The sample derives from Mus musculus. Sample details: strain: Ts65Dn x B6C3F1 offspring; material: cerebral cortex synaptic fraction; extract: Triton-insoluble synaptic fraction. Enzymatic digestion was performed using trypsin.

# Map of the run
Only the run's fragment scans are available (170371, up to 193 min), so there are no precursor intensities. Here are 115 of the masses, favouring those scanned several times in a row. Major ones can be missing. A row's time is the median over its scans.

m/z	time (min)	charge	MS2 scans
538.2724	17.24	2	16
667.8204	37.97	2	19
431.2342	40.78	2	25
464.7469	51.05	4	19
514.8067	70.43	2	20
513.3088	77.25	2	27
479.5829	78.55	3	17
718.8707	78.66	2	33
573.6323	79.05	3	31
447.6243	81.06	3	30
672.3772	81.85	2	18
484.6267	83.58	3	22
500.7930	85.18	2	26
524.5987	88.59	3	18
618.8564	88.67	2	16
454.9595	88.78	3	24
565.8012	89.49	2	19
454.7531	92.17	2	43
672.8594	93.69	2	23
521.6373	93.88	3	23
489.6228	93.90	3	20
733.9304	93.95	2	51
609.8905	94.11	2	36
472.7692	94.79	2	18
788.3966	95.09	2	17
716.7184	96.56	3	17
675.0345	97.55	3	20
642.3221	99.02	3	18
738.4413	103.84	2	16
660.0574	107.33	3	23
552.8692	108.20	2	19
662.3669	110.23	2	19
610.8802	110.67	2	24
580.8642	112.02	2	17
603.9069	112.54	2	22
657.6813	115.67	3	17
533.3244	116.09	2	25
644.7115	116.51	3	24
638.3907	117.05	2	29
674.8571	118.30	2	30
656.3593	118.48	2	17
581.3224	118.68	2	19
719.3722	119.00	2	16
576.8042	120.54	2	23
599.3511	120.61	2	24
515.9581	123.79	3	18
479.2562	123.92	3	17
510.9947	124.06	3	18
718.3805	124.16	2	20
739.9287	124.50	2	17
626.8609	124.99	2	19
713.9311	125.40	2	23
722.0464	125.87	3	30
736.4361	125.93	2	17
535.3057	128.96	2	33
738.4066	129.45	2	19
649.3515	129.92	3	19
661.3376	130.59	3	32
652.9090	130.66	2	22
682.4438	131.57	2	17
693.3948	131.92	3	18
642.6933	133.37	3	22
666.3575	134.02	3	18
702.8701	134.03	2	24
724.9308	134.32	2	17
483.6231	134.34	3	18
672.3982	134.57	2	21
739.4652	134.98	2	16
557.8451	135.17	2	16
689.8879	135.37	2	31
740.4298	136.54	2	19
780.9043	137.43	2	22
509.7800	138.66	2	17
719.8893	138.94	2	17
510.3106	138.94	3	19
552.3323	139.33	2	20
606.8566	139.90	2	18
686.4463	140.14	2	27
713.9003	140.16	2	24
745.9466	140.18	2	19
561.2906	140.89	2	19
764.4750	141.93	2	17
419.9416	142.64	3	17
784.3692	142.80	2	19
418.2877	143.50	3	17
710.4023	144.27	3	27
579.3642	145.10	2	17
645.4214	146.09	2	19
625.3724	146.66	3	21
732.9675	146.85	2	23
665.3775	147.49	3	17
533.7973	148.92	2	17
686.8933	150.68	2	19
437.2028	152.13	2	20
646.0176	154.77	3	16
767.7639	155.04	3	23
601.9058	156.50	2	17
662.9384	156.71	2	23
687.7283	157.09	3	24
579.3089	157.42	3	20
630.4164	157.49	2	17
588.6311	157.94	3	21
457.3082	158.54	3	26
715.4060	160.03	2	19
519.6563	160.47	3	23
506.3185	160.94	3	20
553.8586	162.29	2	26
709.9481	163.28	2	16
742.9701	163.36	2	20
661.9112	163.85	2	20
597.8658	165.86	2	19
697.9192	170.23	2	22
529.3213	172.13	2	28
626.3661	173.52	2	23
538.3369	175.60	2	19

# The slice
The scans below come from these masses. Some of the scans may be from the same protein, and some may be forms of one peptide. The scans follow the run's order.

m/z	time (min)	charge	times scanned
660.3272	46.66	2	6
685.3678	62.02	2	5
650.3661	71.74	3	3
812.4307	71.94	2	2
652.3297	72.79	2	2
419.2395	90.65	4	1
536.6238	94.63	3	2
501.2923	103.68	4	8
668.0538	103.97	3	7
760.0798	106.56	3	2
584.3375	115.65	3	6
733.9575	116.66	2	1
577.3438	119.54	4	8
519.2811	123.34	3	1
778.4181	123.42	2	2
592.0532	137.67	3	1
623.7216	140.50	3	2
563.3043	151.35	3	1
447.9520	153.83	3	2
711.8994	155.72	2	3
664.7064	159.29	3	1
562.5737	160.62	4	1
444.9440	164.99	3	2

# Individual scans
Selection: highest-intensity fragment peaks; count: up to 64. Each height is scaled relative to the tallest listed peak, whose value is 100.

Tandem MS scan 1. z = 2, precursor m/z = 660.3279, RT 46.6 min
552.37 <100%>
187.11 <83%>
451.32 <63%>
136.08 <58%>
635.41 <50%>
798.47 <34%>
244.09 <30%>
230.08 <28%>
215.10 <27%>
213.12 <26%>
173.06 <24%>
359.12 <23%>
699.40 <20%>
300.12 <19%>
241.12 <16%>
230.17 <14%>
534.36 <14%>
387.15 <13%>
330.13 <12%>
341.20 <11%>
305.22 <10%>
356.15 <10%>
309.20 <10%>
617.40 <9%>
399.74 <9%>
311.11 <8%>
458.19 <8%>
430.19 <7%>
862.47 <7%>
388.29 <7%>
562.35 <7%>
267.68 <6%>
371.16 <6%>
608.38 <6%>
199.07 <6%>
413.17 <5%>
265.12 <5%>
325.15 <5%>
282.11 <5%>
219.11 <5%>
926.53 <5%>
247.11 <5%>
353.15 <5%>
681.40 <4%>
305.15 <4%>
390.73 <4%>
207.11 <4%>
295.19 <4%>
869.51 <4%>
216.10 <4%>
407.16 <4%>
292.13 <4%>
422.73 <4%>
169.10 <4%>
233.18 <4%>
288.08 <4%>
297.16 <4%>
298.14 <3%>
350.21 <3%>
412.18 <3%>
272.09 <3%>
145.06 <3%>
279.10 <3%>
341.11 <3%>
Identified fragments: 451.32 y1, 552.37 y2, 699.40 y3, 862.47 y4, 215.10 b2, 330.13 b3, 387.15 b4, 458.19 b5, 534.36 y2-H2O, 635.41 y3-CH4SO, 681.40 y3-H2O, 798.47 y4-CH4SO, 422.73 y4-H2O++, 869.51 y5-CH4SO, 926.53 y6-CH4SO, 187.11 a2, 430.19 a5, 145.06 internal-DG-CO, 173.06 internal-DG, 244.09 internal-DGA, 292.13 internal-GAY, 311.11 internal-YM[+15.9949], 407.16 internal-DGAY, 136.08 Imm-Y, 305.22 tag ion
ID: DVDGAYM[+15.9949]TK[+304.2071]
Certainty: high, 99%

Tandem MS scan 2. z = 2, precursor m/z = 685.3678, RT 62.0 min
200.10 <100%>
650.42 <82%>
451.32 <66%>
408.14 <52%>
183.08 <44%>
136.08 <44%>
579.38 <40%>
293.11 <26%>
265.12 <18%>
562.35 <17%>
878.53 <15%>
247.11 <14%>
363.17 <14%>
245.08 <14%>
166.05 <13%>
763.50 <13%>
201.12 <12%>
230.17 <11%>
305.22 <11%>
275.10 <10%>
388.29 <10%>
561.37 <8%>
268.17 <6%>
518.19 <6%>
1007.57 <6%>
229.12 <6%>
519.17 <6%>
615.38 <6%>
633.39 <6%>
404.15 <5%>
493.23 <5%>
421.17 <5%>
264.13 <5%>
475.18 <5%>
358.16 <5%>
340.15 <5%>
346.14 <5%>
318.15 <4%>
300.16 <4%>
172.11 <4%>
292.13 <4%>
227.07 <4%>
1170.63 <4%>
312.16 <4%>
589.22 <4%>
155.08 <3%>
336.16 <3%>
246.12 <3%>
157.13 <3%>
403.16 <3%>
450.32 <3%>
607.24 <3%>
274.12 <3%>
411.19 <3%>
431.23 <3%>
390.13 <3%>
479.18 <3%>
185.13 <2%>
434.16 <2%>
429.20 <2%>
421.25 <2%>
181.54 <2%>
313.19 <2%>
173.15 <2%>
Identified fragments: 451.32 y1, 579.38 y2, 650.42 y3, 763.50 y4, 878.53 y5, 1007.57 y6, 1170.63 y7, 200.10 b2, 363.17 b3, 607.24 b5, 561.37 y2-H2O, 562.35 y2-NH3, 633.39 y3-NH3, 183.08 b2-NH3, 346.14 b3-NH3, 475.18 b4-NH3, 589.22 b5-H2O, 172.11 a2, 157.13 internal-IA-CO, 185.13 internal-IA, 201.12 internal-DI-CO, 227.07 internal-ED-H2O, 229.12 internal-DI, 245.08 internal-ED, 264.13 internal-QY-CO, 265.12 internal-YE-CO, 275.10 internal-YE-H2O, 292.13 internal-QY, 293.11 internal-YE, 300.16 internal-DIA, 313.19 internal-IAQ, 340.15 internal-EDI-H2O, 358.16 internal-EDI, 390.13 internal-YED-H2O, 403.16 internal-QYE-H2O, 408.14 internal-YED, 421.17 internal-QYE, 429.20 internal-EDIA, 136.08 Imm-Y, 305.22 tag ion
ID: AQYEDIAQK[+304.2071]
Certainty: high, 99%

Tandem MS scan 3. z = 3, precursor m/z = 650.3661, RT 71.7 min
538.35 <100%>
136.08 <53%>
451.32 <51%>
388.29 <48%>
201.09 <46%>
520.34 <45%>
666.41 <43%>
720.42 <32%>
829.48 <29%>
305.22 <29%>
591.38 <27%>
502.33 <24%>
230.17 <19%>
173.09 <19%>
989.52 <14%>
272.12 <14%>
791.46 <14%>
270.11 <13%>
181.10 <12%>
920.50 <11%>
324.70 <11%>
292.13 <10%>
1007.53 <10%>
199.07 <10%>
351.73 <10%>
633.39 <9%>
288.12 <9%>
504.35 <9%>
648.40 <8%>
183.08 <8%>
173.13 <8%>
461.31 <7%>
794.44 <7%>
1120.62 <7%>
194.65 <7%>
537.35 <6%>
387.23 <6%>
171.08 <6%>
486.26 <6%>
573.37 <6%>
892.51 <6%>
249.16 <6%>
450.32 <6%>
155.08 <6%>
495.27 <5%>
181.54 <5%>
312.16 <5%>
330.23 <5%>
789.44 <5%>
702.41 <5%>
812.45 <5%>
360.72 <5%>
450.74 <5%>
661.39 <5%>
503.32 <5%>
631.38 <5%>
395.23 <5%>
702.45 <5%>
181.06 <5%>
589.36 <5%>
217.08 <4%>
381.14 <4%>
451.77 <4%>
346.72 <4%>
Identified fragments: 451.32 y1, 538.35 y2, 666.41 y3, 829.48 y4, 520.34 b2, 591.38 b3, 720.42 b4, 360.72 b4++, 791.46 b5, 920.50 b6, 1007.53 b7, 1120.62 b8, 648.40 y3-H2O, 324.70 y3-H2O++, 812.45 y4-NH3, 502.33 b2-H2O, 503.32 b2-NH3, 573.37 b3-H2O, 702.41 b4-H2O, 387.23 b5-H2O++, 989.52 b7-H2O, 495.27 b7-H2O++, 892.51 a6, 173.09 internal-AE-CO, 183.08 internal-AE-H2O, 199.07 internal-ES-H2O, 201.09 internal-AE, 217.08 internal-ES, 270.11 internal-AES-H2O, 272.12 internal-AEA, 288.12 internal-AES, 292.13 internal-YQ, 504.35 internal-K[+304.2071]A, 633.39 internal-K[+304.2071]AE, 136.08 Imm-Y, 305.22 tag ion
ID: SK[+304.2071]AEAESLYQSK[+304.2071]
Certainty: high, 99%

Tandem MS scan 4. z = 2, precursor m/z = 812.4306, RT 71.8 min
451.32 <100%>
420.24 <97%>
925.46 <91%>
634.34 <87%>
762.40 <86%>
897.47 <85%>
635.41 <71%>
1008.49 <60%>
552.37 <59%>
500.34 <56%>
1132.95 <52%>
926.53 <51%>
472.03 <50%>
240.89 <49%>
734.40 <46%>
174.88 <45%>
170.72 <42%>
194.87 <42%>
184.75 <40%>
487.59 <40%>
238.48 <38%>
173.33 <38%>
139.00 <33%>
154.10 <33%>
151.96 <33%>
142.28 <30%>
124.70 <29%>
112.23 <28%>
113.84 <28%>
Relative to scan 1, this peptide measures about 304.21 Da heavier. The peaks in common include scan 1's y1 and y2. Shifted by that mass: scan 1's b3 to 634.34, b5 to 762.40.
Identified fragments: 451.32 y1, 552.37 y2, 420.24 b1, 634.34 b3, 762.40 b5, 925.46 b6, 635.41 y3-CH4SO, 926.53 y6-CH4SO, 1008.49 b7-CH4SO, 734.40 a5, 897.47 a6
ID: [+304.2071]-DVDGAYM[+15.9949]TK[+304.2071]
Certainty: high, 99%

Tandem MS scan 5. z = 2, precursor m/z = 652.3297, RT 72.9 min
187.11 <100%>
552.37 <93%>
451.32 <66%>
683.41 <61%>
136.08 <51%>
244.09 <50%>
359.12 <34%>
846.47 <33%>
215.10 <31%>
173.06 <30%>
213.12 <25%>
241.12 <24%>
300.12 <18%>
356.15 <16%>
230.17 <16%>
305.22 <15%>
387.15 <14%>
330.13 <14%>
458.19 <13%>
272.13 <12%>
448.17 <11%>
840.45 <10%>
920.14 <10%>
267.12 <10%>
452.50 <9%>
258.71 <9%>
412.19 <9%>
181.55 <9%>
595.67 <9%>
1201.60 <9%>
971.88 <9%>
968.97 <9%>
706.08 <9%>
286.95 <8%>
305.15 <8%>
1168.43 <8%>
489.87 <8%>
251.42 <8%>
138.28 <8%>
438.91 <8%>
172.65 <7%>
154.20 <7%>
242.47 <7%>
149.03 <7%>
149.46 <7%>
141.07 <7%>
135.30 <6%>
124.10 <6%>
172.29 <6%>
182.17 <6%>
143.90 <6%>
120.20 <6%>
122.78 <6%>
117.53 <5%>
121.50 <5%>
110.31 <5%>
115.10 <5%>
Relative to scan 1, this peptide measures about 16.00 Da lighter. Shared peaks include scan 1's b2, b3, b4, b5, y1 and y2. Moved by the same mass: scan 1's y3 to 683.41, y4 to 846.47.
Identified fragments: 451.32 y1, 552.37 y2, 683.41 y3, 846.47 y4, 215.10 b2, 330.13 b3, 387.15 b4, 458.19 b5, 187.11 a2, 173.06 internal-DG, 244.09 internal-DGA, 272.13 internal-VDG, 136.08 Imm-Y, 305.22 tag ion
ID: DVDGAYMTK[+304.2071]
Certainty: high, 99%

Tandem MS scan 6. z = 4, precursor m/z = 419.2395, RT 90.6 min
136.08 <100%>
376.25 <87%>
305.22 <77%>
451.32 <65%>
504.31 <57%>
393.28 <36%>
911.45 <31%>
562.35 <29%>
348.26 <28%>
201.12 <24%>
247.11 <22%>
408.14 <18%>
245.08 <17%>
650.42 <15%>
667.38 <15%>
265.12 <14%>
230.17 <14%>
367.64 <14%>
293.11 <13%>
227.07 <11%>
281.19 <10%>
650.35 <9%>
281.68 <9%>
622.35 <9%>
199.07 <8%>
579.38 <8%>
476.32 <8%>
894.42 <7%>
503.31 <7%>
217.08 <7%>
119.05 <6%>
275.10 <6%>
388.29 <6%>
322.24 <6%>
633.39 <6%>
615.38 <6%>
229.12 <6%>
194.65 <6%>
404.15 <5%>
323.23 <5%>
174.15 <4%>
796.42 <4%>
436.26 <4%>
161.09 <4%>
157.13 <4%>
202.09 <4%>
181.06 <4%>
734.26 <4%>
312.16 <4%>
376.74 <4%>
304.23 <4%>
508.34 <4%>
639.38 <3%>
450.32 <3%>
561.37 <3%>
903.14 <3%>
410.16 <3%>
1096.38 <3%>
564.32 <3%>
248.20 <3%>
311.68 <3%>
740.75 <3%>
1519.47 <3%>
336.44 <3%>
Compared with scan 2, this peptide measures about 304.21 Da heavier. Recurring here: scan 2's y1, y2 and y3. Shifted by that mass: scan 2's b2 to 504.31, b3 to 667.38, b5 to 911.45.
Identified fragments: 451.32 y1, 579.38 y2, 650.42 y3, 376.25 b1, 504.31 b2, 667.38 b3, 796.42 b4, 911.45 b5, 561.37 y2-H2O, 562.35 y2-NH3, 281.68 y2-NH3++, 633.39 y3-NH3, 650.35 b3-NH3, 894.42 b5-NH3, 348.26 a1, 476.32 a2, 639.38 a3, 201.12 internal-DI-CO, 217.08 internal-ED-CO, 227.07 internal-ED-H2O, 229.12 internal-DI, 245.08 internal-ED, 265.12 internal-YE-CO, 275.10 internal-YE-H2O, 293.11 internal-YE, 408.14 internal-YED, 136.08 Imm-Y, 305.22 tag ion
ID: [+304.2071]-AQYEDIAQK[+304.2071]
Certainty: high, 99%

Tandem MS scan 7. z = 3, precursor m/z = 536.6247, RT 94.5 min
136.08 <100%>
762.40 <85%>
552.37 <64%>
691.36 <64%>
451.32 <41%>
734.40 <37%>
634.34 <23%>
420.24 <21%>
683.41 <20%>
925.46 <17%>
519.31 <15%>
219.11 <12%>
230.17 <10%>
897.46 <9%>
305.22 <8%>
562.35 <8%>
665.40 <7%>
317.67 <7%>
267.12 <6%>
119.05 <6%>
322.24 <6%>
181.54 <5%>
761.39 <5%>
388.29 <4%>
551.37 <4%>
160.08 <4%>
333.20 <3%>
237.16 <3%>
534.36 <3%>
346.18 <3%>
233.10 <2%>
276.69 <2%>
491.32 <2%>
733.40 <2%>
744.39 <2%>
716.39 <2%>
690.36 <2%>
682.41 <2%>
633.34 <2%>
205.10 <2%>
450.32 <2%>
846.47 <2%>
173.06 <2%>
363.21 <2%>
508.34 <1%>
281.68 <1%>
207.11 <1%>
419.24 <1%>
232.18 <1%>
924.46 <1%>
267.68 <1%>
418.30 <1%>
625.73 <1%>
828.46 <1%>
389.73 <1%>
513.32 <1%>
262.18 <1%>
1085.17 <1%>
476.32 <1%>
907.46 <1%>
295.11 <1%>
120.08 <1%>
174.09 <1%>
Relative to scan 5, the neutral mass is about 304.21 Da heavier. Recurring here: that scan's y1, y2, y3 and y4. Moved by the same mass: that scan's b2 to 519.31, b3 to 634.34, b4 to 691.36, b5 to 762.40.
Identified fragments: 451.32 y1, 552.37 y2, 276.69 y2++, 683.41 y3, 846.47 y4, 420.24 b1, 519.31 b2, 634.34 b3, 691.36 b4, 762.40 b5, 925.46 b6, 534.36 y2-H2O, 267.68 y2-H2O++, 665.40 y3-H2O, 333.20 y3-H2O++, 828.46 y4-H2O, 744.39 b5-H2O, 907.46 b6-H2O, 491.32 a2, 734.40 a5, 897.46 a6, 173.06 internal-DG, 205.10 internal-MT-CO, 233.10 internal-MT, 267.12 internal-YM-CO, 295.11 internal-YM, 136.08 Imm-Y, 305.22 tag ion
ID: [+304.2071]-DVDGAYMTK[+304.2071]
Certainty: high, 99%

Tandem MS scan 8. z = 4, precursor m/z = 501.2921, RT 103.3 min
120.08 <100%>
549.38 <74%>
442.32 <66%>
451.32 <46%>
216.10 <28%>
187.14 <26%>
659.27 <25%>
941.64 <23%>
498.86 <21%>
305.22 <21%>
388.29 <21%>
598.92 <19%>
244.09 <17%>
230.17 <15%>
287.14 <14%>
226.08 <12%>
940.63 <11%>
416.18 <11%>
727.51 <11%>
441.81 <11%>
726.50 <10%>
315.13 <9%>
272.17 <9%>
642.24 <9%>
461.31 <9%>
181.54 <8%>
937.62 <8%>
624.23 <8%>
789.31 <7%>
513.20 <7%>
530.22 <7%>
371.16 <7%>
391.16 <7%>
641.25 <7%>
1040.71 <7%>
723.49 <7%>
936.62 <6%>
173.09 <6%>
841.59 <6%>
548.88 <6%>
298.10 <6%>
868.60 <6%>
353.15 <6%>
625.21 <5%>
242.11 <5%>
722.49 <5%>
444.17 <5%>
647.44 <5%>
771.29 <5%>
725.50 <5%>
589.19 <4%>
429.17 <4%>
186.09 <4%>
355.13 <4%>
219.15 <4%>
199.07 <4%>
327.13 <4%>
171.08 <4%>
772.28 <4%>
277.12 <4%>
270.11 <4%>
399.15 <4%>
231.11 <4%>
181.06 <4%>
Identified fragments: 451.32 y1, 442.32 y2++, 498.86 y3++, 549.38 y4++, 598.92 y5++, 216.10 b2, 287.14 b3, 416.18 b4, 530.22 b5, 659.27 b6, 199.07 b2-NH3, 270.11 b3-NH3, 399.15 b4-NH3, 513.20 b5-NH3, 641.25 b6-H2O, 642.24 b6-NH3, 789.31 b7-NH3, 186.09 internal-NA, 226.08 internal-EN-H2O, 244.09 internal-EN, 277.12 internal-EF, 315.13 internal-NAE, 391.16 internal-NEF, 429.17 internal-NAEN, 444.17 internal-AENE, 647.44 internal-TIK[+304.2071], 120.08 Imm-F, 305.22 tag ion
ID: TNAENEFVTIK[+304.2071]K[+304.2071]
Certainty: high, 99%

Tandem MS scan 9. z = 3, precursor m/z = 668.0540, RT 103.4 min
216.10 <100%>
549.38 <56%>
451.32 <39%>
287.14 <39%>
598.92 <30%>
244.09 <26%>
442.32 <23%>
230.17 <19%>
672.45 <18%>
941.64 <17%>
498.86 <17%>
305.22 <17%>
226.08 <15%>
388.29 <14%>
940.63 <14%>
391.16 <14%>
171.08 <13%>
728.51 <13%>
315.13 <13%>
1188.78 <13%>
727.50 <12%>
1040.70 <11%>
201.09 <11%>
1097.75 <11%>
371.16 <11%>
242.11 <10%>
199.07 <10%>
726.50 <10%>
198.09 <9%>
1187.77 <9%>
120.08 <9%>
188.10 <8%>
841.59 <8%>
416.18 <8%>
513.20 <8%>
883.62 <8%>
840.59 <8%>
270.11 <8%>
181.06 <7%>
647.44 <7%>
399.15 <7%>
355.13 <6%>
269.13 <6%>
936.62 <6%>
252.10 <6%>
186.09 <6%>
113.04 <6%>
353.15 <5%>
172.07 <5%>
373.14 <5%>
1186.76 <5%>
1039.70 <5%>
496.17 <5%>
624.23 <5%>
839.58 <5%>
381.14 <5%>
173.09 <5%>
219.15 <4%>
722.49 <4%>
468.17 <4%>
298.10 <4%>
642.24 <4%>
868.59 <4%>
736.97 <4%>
The same neutral mass as scan 8, in a different charge state and at about the same time. The peaks in common include scan 8's b2, b3, b4, y1, y2++, y3++, y4++ and y5++.
Identified fragments: 451.32 y1, 883.62 y2, 442.32 y2++, 498.86 y3++, 1097.75 y4, 549.38 y4++, 598.92 y5++, 672.45 y6++, 736.97 y7++, 216.10 b2, 287.14 b3, 416.18 b4, 198.09 b2-H2O, 199.07 b2-NH3, 269.13 b3-H2O, 270.11 b3-NH3, 399.15 b4-NH3, 513.20 b5-NH3, 642.24 b6-NH3, 188.10 a2, 173.09 internal-AE-CO, 186.09 internal-NA, 201.09 internal-AE, 226.08 internal-EN-H2O, 244.09 internal-EN, 315.13 internal-NAE, 355.13 internal-ENE-H2O, 373.14 internal-ENE, 391.16 internal-NEF, 647.44 internal-TIK[+304.2071], 120.08 Imm-F, 305.22 tag ion
ID: TNAENEFVTIK[+304.2071]K[+304.2071]
Certainty: high, 99%

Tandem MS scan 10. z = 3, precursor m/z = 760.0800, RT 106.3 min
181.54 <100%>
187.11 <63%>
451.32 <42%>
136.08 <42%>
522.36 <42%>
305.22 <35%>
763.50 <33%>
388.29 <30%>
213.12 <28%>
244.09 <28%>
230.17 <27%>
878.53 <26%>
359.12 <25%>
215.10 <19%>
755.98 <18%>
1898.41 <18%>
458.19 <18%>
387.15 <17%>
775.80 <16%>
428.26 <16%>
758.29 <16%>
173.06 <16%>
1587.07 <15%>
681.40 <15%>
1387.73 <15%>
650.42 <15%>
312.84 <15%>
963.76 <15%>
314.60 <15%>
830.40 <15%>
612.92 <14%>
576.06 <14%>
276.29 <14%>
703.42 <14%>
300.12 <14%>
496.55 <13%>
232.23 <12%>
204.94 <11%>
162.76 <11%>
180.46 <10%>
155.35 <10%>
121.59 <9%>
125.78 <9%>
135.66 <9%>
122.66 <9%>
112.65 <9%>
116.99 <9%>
Relative to scan 1, the neutral mass is about 958.58 Da heavier. The peaks in common include that scan's b2, b4, b5 and y1.
Identified fragments: 451.32 y1, 522.36 y2, 650.42 y3, 763.50 y4, 878.53 y5, 755.98 y8++, 215.10 b2, 387.15 b4, 458.19 b5, 187.11 a2, 244.09 internal-DGA, 681.40 internal-M[+15.9949]TK[+304.2071], 136.08 Imm-Y, 305.22 tag ion
ID: DVDGAYM[+15.9949]TK[+304.2071]VDLQAK[+304.2071]
Certainty: high, 99%

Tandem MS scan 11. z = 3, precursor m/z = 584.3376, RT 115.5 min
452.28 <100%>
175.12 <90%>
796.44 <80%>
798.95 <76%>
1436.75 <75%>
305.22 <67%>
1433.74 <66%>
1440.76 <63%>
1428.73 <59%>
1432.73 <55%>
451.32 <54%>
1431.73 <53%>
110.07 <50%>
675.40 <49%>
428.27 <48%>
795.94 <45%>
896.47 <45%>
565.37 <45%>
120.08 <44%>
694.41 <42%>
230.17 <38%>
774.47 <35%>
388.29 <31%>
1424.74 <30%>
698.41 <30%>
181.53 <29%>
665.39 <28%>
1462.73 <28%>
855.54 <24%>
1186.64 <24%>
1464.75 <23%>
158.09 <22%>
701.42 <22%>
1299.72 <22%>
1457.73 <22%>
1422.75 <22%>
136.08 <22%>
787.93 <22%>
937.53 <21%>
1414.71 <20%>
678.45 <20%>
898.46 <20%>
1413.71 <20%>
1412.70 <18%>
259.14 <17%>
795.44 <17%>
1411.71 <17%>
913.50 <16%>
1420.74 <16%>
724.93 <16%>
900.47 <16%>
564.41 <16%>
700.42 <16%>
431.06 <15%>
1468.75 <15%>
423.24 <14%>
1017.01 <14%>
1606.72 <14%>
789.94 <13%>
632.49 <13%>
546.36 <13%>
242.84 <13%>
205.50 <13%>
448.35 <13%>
Identified fragments: 175.12 y1, 423.24 y3, 855.54 y4, 428.27 y4++, 1186.64 y7, 1299.72 y8, 452.28 b1, 565.37 b2, 694.41 b3, 896.47 b5, 158.09 y1-NH3, 259.14 y2-NH3, 120.08 Imm-F, 305.22 tag ion
ID: [+304.2071]-FIESDK[+304.2071]FTR
Certainty: high, 99%
Another precursor seems to contribute: [+304.2071]-IGAEVYHNLK[+304.2071], charge 3, m/z 584.68; its peaks: 451.32 y1, 546.36 b3, 564.41 y2, 675.40 b4, 678.45 y3, 774.47 b5, 937.53 b6

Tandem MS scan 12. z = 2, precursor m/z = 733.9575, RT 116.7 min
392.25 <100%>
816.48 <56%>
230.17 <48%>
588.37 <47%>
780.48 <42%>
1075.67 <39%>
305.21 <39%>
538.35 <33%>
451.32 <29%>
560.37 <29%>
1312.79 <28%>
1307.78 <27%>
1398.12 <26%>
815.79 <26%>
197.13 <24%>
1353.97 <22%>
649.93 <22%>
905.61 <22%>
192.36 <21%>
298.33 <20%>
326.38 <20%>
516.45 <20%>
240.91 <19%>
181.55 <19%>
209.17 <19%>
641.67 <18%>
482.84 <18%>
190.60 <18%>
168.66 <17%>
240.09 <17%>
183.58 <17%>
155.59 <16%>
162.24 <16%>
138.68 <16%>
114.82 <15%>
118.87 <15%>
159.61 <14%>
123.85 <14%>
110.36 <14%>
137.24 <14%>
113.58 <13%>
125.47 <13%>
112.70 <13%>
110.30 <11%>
Identified fragments: 451.32 y1, 538.35 y2, 780.48 y4, 1075.67 y7, 392.25 b1, 588.37 b3, 816.48 b5, 560.37 a3, 305.21 tag ion
ID: [+304.2071]-SPVVELSK[+304.2071]
Certainty: high, 99%

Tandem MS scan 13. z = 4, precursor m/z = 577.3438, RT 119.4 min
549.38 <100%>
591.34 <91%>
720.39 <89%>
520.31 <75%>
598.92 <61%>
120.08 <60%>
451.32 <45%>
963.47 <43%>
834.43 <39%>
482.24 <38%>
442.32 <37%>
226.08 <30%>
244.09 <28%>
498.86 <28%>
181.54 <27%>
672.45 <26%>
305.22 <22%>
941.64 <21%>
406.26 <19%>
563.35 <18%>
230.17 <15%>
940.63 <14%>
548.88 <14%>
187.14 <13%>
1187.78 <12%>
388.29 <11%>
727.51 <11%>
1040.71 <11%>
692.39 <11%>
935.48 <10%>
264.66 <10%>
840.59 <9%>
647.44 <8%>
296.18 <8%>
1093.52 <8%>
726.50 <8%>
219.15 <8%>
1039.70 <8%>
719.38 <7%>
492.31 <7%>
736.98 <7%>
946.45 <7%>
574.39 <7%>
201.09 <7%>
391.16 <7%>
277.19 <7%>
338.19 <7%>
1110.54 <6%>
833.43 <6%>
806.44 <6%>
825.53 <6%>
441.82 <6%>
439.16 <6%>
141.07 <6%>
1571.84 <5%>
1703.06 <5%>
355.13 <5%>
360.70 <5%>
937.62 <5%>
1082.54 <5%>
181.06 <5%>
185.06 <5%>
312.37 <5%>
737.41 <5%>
Against scan 9, this peptide measures about 304.21 Da heavier. The peaks in common include scan 9's y1, y2++, y3++, y4++, y5++, y6++ and y7++. Shifted by that mass: that scan's b2 to 520.31, b3 to 591.34, b4 to 720.39.
Identified fragments: 451.32 y1, 442.32 y2++, 498.86 y3++, 549.38 y4++, 598.92 y5++, 672.45 y6++, 736.98 y7++, 406.26 b1, 520.31 b2, 591.34 b3, 720.39 b4, 834.43 b5, 963.47 b6, 1110.54 b7, 946.45 b6-NH3, 1093.52 b7-NH3, 492.31 a2, 563.35 a3, 692.39 a4, 806.44 a5, 935.48 a6, 1082.54 a7, 201.09 internal-AE, 226.08 internal-EN-H2O, 244.09 internal-EN, 391.16 internal-NEF, 647.44 internal-TIK[+304.2071], 120.08 Imm-F, 305.22 tag ion
ID: [+304.2071]-TNAENEFVTIK[+304.2071]K[+304.2071]
Certainty: high, 99%

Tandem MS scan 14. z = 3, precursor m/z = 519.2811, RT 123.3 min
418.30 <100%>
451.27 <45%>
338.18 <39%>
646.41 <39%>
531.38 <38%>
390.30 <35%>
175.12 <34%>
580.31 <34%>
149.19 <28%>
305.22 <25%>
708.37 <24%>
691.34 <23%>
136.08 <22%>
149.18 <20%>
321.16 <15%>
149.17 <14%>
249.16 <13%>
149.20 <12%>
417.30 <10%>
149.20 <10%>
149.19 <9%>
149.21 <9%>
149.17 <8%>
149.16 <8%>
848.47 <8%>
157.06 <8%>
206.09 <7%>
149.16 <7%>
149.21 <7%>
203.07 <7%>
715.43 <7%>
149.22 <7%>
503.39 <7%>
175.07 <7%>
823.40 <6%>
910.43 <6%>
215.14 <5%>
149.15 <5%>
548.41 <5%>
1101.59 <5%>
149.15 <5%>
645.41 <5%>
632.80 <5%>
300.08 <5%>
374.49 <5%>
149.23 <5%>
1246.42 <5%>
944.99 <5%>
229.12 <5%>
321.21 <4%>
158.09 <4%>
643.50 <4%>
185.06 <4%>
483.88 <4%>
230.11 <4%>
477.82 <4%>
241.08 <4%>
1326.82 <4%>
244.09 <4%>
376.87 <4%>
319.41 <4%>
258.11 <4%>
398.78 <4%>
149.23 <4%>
Identified fragments: 175.12 y1, 338.18 y2, 451.27 y3, 580.31 y4, 708.37 y5, 823.40 y6, 910.43 y7, 418.30 b1, 531.38 b2, 646.41 b3, 848.47 b5, 158.09 y1-NH3, 321.16 y2-NH3, 691.34 y5-NH3, 715.43 b4-H2O, 390.30 a1, 503.39 a2, 175.07 internal-DS-CO, 185.06 internal-DS-H2O, 203.07 internal-DS, 229.12 internal-LD, 230.11 internal-QE-CO, 244.09 internal-DQ, 258.11 internal-QE, 136.08 Imm-Y, 305.22 tag ion
ID: [+304.2071]-LLDSDQELYR
Certainty: high, 99%

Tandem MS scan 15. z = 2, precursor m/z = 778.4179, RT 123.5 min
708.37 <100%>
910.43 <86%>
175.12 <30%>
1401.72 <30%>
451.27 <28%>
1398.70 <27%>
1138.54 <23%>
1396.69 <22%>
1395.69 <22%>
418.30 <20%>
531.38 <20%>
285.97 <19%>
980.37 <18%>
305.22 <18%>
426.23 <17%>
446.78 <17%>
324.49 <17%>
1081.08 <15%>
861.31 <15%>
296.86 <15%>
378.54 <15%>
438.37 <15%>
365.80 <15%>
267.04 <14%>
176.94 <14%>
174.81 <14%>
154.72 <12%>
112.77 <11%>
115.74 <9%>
The same neutral mass as scan 14, at another charge and at about the same time. The peaks in common include that scan's b1, b2, y1, y3, y5 and y7.
Identified fragments: 175.12 y1, 451.27 y3, 708.37 y5, 910.43 y7, 1138.54 y9, 418.30 b1, 531.38 b2, 305.22 tag ion
ID: [+304.2071]-LLDSDQELYR
Certainty: high, 99%

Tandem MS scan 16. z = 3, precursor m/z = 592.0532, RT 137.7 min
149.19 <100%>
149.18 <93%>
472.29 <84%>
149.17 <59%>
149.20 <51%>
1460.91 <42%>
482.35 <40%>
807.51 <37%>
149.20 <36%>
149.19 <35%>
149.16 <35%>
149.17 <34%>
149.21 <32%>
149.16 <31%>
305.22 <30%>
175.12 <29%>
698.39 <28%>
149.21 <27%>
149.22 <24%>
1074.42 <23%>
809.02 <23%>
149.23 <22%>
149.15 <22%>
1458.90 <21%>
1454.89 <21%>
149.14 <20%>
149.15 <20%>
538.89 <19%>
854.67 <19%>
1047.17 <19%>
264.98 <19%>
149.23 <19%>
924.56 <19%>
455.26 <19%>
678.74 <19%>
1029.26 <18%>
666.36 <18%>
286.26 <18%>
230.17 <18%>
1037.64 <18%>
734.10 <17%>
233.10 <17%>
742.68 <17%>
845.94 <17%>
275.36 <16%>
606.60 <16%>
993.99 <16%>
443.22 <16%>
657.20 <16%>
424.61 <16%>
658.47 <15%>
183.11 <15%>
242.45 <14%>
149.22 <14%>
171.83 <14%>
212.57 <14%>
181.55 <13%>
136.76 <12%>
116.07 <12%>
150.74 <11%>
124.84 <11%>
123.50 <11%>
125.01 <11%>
Identified fragments: 175.12 y1, 472.29 y4, 698.39 y6, 924.56 y8, 1037.64 y9, 482.35 b3++, 538.89 b4++, 455.26 y4-NH3, 305.22 tag ion
ID: [+304.2071]-K[+304.2071]ILLPEPSIR
Certainty: high, 99%

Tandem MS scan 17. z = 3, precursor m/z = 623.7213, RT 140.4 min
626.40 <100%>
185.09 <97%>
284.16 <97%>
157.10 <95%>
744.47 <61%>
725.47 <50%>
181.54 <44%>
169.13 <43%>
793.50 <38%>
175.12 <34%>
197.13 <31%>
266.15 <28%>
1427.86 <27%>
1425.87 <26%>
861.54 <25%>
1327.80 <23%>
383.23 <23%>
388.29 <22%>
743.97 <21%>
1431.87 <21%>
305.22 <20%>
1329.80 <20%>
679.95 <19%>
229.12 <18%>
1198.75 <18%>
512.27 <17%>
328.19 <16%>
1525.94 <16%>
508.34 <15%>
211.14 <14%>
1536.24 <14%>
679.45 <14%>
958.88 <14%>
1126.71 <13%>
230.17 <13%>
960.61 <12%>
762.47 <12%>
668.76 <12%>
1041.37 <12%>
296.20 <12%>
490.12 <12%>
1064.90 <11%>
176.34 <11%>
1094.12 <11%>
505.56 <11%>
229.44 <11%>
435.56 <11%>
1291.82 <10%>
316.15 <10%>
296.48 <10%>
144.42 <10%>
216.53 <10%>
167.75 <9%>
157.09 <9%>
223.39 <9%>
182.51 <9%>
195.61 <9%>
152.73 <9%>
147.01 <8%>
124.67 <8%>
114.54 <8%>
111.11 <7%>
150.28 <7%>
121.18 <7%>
Identified fragments: 175.12 y1, 626.40 y5, 725.47 y6, 679.45 y9++, 743.97 y10++, 793.50 y11++, 185.09 b2, 284.16 b3, 383.23 b4, 512.27 b5, 266.15 b3-H2O, 157.10 a2, 169.13 internal-PV-CO, 197.13 internal-PV, 211.14 internal-PL, 229.12 internal-VE, 296.20 internal-PVV, 328.19 internal-VVE, 762.47 internal-ELSK[+304.2071], 305.22 tag ion, 679.95 y9++ M+1
ID: SPVVELSK[+304.2071]VPLIQR
Certainty: high, 99%

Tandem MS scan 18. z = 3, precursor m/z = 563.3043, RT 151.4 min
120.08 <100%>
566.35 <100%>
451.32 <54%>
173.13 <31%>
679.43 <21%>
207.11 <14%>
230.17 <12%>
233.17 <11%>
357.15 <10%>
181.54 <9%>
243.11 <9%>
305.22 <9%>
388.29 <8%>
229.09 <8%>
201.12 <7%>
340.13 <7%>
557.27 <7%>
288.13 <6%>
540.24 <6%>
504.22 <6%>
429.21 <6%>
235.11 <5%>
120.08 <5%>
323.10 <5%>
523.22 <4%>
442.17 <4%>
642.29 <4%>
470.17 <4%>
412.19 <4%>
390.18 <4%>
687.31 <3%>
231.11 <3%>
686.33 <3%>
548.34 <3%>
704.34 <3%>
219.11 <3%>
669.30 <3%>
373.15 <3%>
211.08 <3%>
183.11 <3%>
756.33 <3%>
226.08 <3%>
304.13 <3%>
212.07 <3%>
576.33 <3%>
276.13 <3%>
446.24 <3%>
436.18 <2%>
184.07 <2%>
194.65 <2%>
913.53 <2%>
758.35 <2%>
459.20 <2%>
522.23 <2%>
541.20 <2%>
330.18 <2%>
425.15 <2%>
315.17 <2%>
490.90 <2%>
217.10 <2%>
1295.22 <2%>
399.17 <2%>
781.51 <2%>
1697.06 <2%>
Identified fragments: 451.32 y1, 566.35 y2, 679.43 y3, 913.53 y5, 201.12 b2, 315.17 b3, 429.21 b4, 557.27 b5, 704.34 b6, 548.34 y2-H2O, 183.11 b2-H2O, 412.19 b4-NH3, 540.24 b5-NH3, 686.33 b6-H2O, 687.31 b6-NH3, 758.35 b7-NH3, 173.13 a2, 207.11 internal-SF-CO, 217.10 internal-SF-H2O, 219.11 internal-FA, 229.09 internal-NN, 235.11 internal-SF, 243.11 internal-NQ, 276.13 internal-QF, 357.15 internal-NNQ, 390.18 internal-NQF, 504.22 internal-NNQF, 120.08 Imm-F, 305.22 tag ion
ID: SLNNQFASFIDK[+304.2071]
Certainty: high, 99%

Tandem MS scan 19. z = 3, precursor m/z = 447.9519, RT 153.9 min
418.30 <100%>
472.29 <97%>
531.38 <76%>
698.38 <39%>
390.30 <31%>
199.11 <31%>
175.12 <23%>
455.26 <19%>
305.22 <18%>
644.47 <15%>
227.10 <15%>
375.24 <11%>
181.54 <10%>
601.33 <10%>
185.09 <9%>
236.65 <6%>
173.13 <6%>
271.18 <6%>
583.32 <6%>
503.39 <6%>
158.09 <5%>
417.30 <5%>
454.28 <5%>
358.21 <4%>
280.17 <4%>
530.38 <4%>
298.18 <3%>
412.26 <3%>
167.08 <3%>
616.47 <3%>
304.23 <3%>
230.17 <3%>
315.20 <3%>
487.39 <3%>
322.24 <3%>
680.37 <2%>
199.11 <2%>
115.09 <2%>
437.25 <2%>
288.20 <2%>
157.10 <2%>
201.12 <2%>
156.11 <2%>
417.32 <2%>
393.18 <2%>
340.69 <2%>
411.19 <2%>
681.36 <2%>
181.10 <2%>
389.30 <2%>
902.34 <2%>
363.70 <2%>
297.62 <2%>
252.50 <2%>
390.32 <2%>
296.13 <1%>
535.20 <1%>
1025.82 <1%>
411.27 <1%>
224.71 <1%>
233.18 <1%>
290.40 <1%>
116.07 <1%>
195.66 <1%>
Compared with scan 16, the neutral mass is about 432.30 Da lighter. The peaks in common include that scan's y1, y4 and y6.
Identified fragments: 175.12 y1, 288.20 y2, 375.24 y3, 472.29 y4, 236.65 y4++, 601.33 y5, 698.38 y6, 418.30 b1, 531.38 b2, 644.47 b3, 158.09 y1-NH3, 271.18 y2-NH3, 358.21 y3-NH3, 454.28 y4-H2O, 455.26 y4-NH3, 583.32 y5-H2O, 680.37 y6-H2O, 681.36 y6-NH3, 340.69 y6-H2O++, 390.30 a1, 503.39 a2, 616.47 a3, 157.10 internal-PS-CO, 167.08 internal-PS-H2O, 173.13 internal-SI-CO, 185.09 internal-PS, 199.11 internal-PE-CO, 201.12 internal-SI, 227.10 internal-PE, 280.17 internal-PSI-H2O, 298.18 internal-PSI, 411.19 internal-PEPS, 305.22 tag ion
ID: [+304.2071]-ILLPEPSIR
Certainty: high, 99%

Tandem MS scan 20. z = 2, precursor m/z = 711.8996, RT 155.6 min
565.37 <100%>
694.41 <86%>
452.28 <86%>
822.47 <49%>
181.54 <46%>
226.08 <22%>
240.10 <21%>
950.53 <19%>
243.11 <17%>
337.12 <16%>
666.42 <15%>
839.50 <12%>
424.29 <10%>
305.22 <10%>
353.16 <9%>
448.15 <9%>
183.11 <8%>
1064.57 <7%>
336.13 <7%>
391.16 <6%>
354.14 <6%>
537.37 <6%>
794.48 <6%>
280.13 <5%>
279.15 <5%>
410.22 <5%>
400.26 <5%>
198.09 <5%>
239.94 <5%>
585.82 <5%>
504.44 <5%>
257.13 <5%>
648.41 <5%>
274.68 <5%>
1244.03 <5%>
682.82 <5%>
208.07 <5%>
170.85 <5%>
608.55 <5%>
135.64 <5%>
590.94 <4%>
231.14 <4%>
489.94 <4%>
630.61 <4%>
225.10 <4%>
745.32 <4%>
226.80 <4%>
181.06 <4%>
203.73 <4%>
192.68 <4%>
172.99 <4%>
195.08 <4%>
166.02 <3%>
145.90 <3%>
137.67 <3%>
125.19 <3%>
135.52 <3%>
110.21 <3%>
Identified fragments: 452.28 b1, 565.37 b2, 694.41 b3, 822.47 b4, 950.53 b5, 1064.57 b6, 424.29 a1, 537.37 a2, 666.42 a3, 794.48 a4, 243.11 internal-QN, 257.13 internal-QQ, 305.22 tag ion
ID: [+304.2071]-FLEQQNQVL
Certainty: fairly high, 95%

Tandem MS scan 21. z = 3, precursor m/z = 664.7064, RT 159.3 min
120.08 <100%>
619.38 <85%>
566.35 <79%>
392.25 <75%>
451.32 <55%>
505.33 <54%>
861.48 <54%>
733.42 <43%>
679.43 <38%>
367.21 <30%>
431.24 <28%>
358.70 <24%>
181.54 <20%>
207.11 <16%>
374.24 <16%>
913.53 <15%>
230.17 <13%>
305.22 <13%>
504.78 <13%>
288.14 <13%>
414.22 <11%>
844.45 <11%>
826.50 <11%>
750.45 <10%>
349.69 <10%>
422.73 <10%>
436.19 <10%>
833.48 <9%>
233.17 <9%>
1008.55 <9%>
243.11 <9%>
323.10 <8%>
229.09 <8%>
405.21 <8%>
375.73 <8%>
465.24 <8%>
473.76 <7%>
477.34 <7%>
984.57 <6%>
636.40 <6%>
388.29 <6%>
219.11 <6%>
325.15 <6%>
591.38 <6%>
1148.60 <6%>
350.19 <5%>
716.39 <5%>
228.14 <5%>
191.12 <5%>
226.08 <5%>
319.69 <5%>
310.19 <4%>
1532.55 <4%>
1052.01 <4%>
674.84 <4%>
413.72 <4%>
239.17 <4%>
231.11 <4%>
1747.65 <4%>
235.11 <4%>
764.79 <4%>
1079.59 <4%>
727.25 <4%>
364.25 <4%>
Against scan 18, the neutral mass is about 304.21 Da heavier. Recurring here: that scan's y1, y2, y3 and y5. Moved by the same mass: that scan's b2 to 505.33, b3 to 619.38, b4 to 733.42, b5 to 861.48, b6 to 1008.55.
Identified fragments: 451.32 y1, 566.35 y2, 679.43 y3, 826.50 y4, 913.53 y5, 984.57 y6, 392.25 b1, 505.33 b2, 619.38 b3, 733.42 b4, 861.48 b5, 1008.55 b6, 1079.59 b7, 716.39 b4-NH3, 844.45 b5-NH3, 1148.60 b8-H2O, 364.25 a1, 477.34 a2, 591.38 a3, 833.48 a5, 191.12 internal-FA-CO, 207.11 internal-SF-CO, 219.11 internal-FA, 228.14 internal-LN, 229.09 internal-NN, 235.11 internal-SF, 243.11 internal-NQ, 120.08 Imm-F, 305.22 tag ion
ID: [+304.2071]-SLNNQFASFIDK[+304.2071]
Certainty: high, 99%

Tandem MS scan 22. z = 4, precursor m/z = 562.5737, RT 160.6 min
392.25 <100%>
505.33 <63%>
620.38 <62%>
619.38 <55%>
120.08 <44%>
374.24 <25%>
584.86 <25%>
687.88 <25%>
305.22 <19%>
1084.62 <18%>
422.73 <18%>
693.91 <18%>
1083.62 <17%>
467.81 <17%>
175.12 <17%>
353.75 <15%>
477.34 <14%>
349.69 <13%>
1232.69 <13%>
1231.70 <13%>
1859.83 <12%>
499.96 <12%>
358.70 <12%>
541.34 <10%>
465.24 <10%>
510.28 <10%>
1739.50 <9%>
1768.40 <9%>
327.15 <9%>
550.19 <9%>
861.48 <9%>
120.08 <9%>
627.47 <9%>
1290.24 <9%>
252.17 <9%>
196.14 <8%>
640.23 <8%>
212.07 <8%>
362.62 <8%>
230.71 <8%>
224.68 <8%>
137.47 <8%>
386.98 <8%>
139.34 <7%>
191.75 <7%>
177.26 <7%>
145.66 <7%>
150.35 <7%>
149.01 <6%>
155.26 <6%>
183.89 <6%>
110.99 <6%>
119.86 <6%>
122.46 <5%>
Against scan 21, the neutral mass is about 255.17 Da heavier. The peaks in common include scan 21's b1, b2, b3 and b5.
Identified fragments: 175.12 y1, 353.75 y3++, 467.81 y5++, 541.34 y6++, 584.86 y7++, 620.38 y8++, 693.91 y9++, 392.25 b1, 505.33 b2, 619.38 b3, 861.48 b5, 477.34 a2, 120.08 Imm-F, 305.22 tag ion
ID: [+304.2071]-SLNNQFASFIDK[+304.2071]VR
Certainty: high, 99%

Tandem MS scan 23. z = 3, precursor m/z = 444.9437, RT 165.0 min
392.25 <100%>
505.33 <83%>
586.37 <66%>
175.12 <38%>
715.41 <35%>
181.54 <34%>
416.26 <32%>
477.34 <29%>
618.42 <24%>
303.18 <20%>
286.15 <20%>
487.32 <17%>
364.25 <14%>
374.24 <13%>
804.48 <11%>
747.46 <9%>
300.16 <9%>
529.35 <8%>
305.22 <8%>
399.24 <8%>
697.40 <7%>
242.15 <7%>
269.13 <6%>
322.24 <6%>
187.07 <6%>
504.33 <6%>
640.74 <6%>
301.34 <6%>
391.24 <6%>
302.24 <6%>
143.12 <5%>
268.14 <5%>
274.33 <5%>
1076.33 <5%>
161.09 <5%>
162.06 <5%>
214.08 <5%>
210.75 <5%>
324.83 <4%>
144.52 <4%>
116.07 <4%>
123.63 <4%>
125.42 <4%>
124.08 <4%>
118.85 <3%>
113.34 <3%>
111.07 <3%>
Identified fragments: 175.12 y1, 303.18 y2, 416.26 y3, 529.35 y4, 586.37 y5, 715.41 y6, 392.25 b1, 505.33 b2, 618.42 b3, 747.46 b4, 804.48 b5, 286.15 y2-NH3, 399.24 y3-NH3, 697.40 y6-H2O, 487.32 b2-H2O, 364.25 a1, 477.34 a2, 187.07 internal-EG, 242.15 internal-LQ, 300.16 internal-LEG, 305.22 tag ion
ID: [+304.2071]-SLLEGLLQR
Certainty: high, 99%

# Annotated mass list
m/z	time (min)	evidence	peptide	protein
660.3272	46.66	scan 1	DVDGAYM[+15.9949]TK[+304.2071]	KRT1 of Homo sapiens (or a close relative), a contaminant
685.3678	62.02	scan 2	AQYEDIAQK[+304.2071]	KRT1 of Homo sapiens (or a close relative), a contaminant
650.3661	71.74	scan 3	SK[+304.2071]AEAESLYQSK[+304.2071]	KRT1 of Homo sapiens (or a close relative), a contaminant
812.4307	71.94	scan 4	[+304.2071]-DVDGAYM[+15.9949]TK[+304.2071]	KRT1 of Homo sapiens (or a close relative), a contaminant
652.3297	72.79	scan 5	DVDGAYMTK[+304.2071]	KRT1 of Homo sapiens (or a close relative), a contaminant
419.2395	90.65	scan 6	[+304.2071]-AQYEDIAQK[+304.2071]	KRT1 of Homo sapiens (or a close relative), a contaminant
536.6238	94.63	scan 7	[+304.2071]-DVDGAYMTK[+304.2071]	KRT1 of Homo sapiens (or a close relative), a contaminant
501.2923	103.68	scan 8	TNAENEFVTIK[+304.2071]K[+304.2071]	KRT1 of Homo sapiens (or a close relative), a contaminant
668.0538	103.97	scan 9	TNAENEFVTIK[+304.2071]K[+304.2071]	KRT1 of Homo sapiens (or a close relative), a contaminant
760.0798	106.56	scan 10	DVDGAYM[+15.9949]TK[+304.2071]VDLQAK[+304.2071]	KRT1 of Homo sapiens (or a close relative), a contaminant
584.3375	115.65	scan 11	[+304.2071]-FIESDK[+304.2071]FTR	Grk2
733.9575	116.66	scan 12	[+304.2071]-SPVVELSK[+304.2071]	Grk2
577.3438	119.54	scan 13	[+304.2071]-TNAENEFVTIK[+304.2071]K[+304.2071]	KRT1 of Homo sapiens (or a close relative), a contaminant
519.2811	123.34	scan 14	[+304.2071]-LLDSDQELYR	Grk2
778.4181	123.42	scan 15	[+304.2071]-LLDSDQELYR	Grk2
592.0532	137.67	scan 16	[+304.2071]-K[+304.2071]ILLPEPSIR	Grk2
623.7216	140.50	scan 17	SPVVELSK[+304.2071]VPLIQR	Grk2
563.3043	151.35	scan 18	SLNNQFASFIDK[+304.2071]	KRT1 of Homo sapiens (or a close relative), a contaminant
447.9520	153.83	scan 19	[+304.2071]-ILLPEPSIR	Grk2
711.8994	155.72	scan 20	[+304.2071]-FLEQQNQVL	KRT1 of Homo sapiens (or a close relative), a contaminant
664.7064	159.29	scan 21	[+304.2071]-SLNNQFASFIDK[+304.2071]	KRT1 of Homo sapiens (or a close relative), a contaminant
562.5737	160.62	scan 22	[+304.2071]-SLNNQFASFIDK[+304.2071]VR	KRT1 of Homo sapiens (or a close relative), a contaminant
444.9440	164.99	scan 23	[+304.2071]-SLLEGLLQR	Grk2 (or a close relative)

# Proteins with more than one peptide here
- Scans 1, 2, 3, 4, 5, 6, 7, 8, 9, 10, 13, 18, 20, 21 and 22: 8 peptides of Keratin, type II cytoskeletal 1 (KRT1, P04264, Homo sapiens), a common contaminant. These scans cover residues 186-208, 278-304 and 356-376 of its 644 residues. 1 of the peptides could also come from a close relative.
- Scans 11, 12, 14, 15, 16, 17, 19 and 23: 7 peptides of Beta-adrenergic receptor kinase 1 (Grk2, Q99MK8). These scans cover residues 31-40, 165-173, 423-431, 498-507 and 670-683 of its 689 residues. 1 of the peptides could also come from a close relative.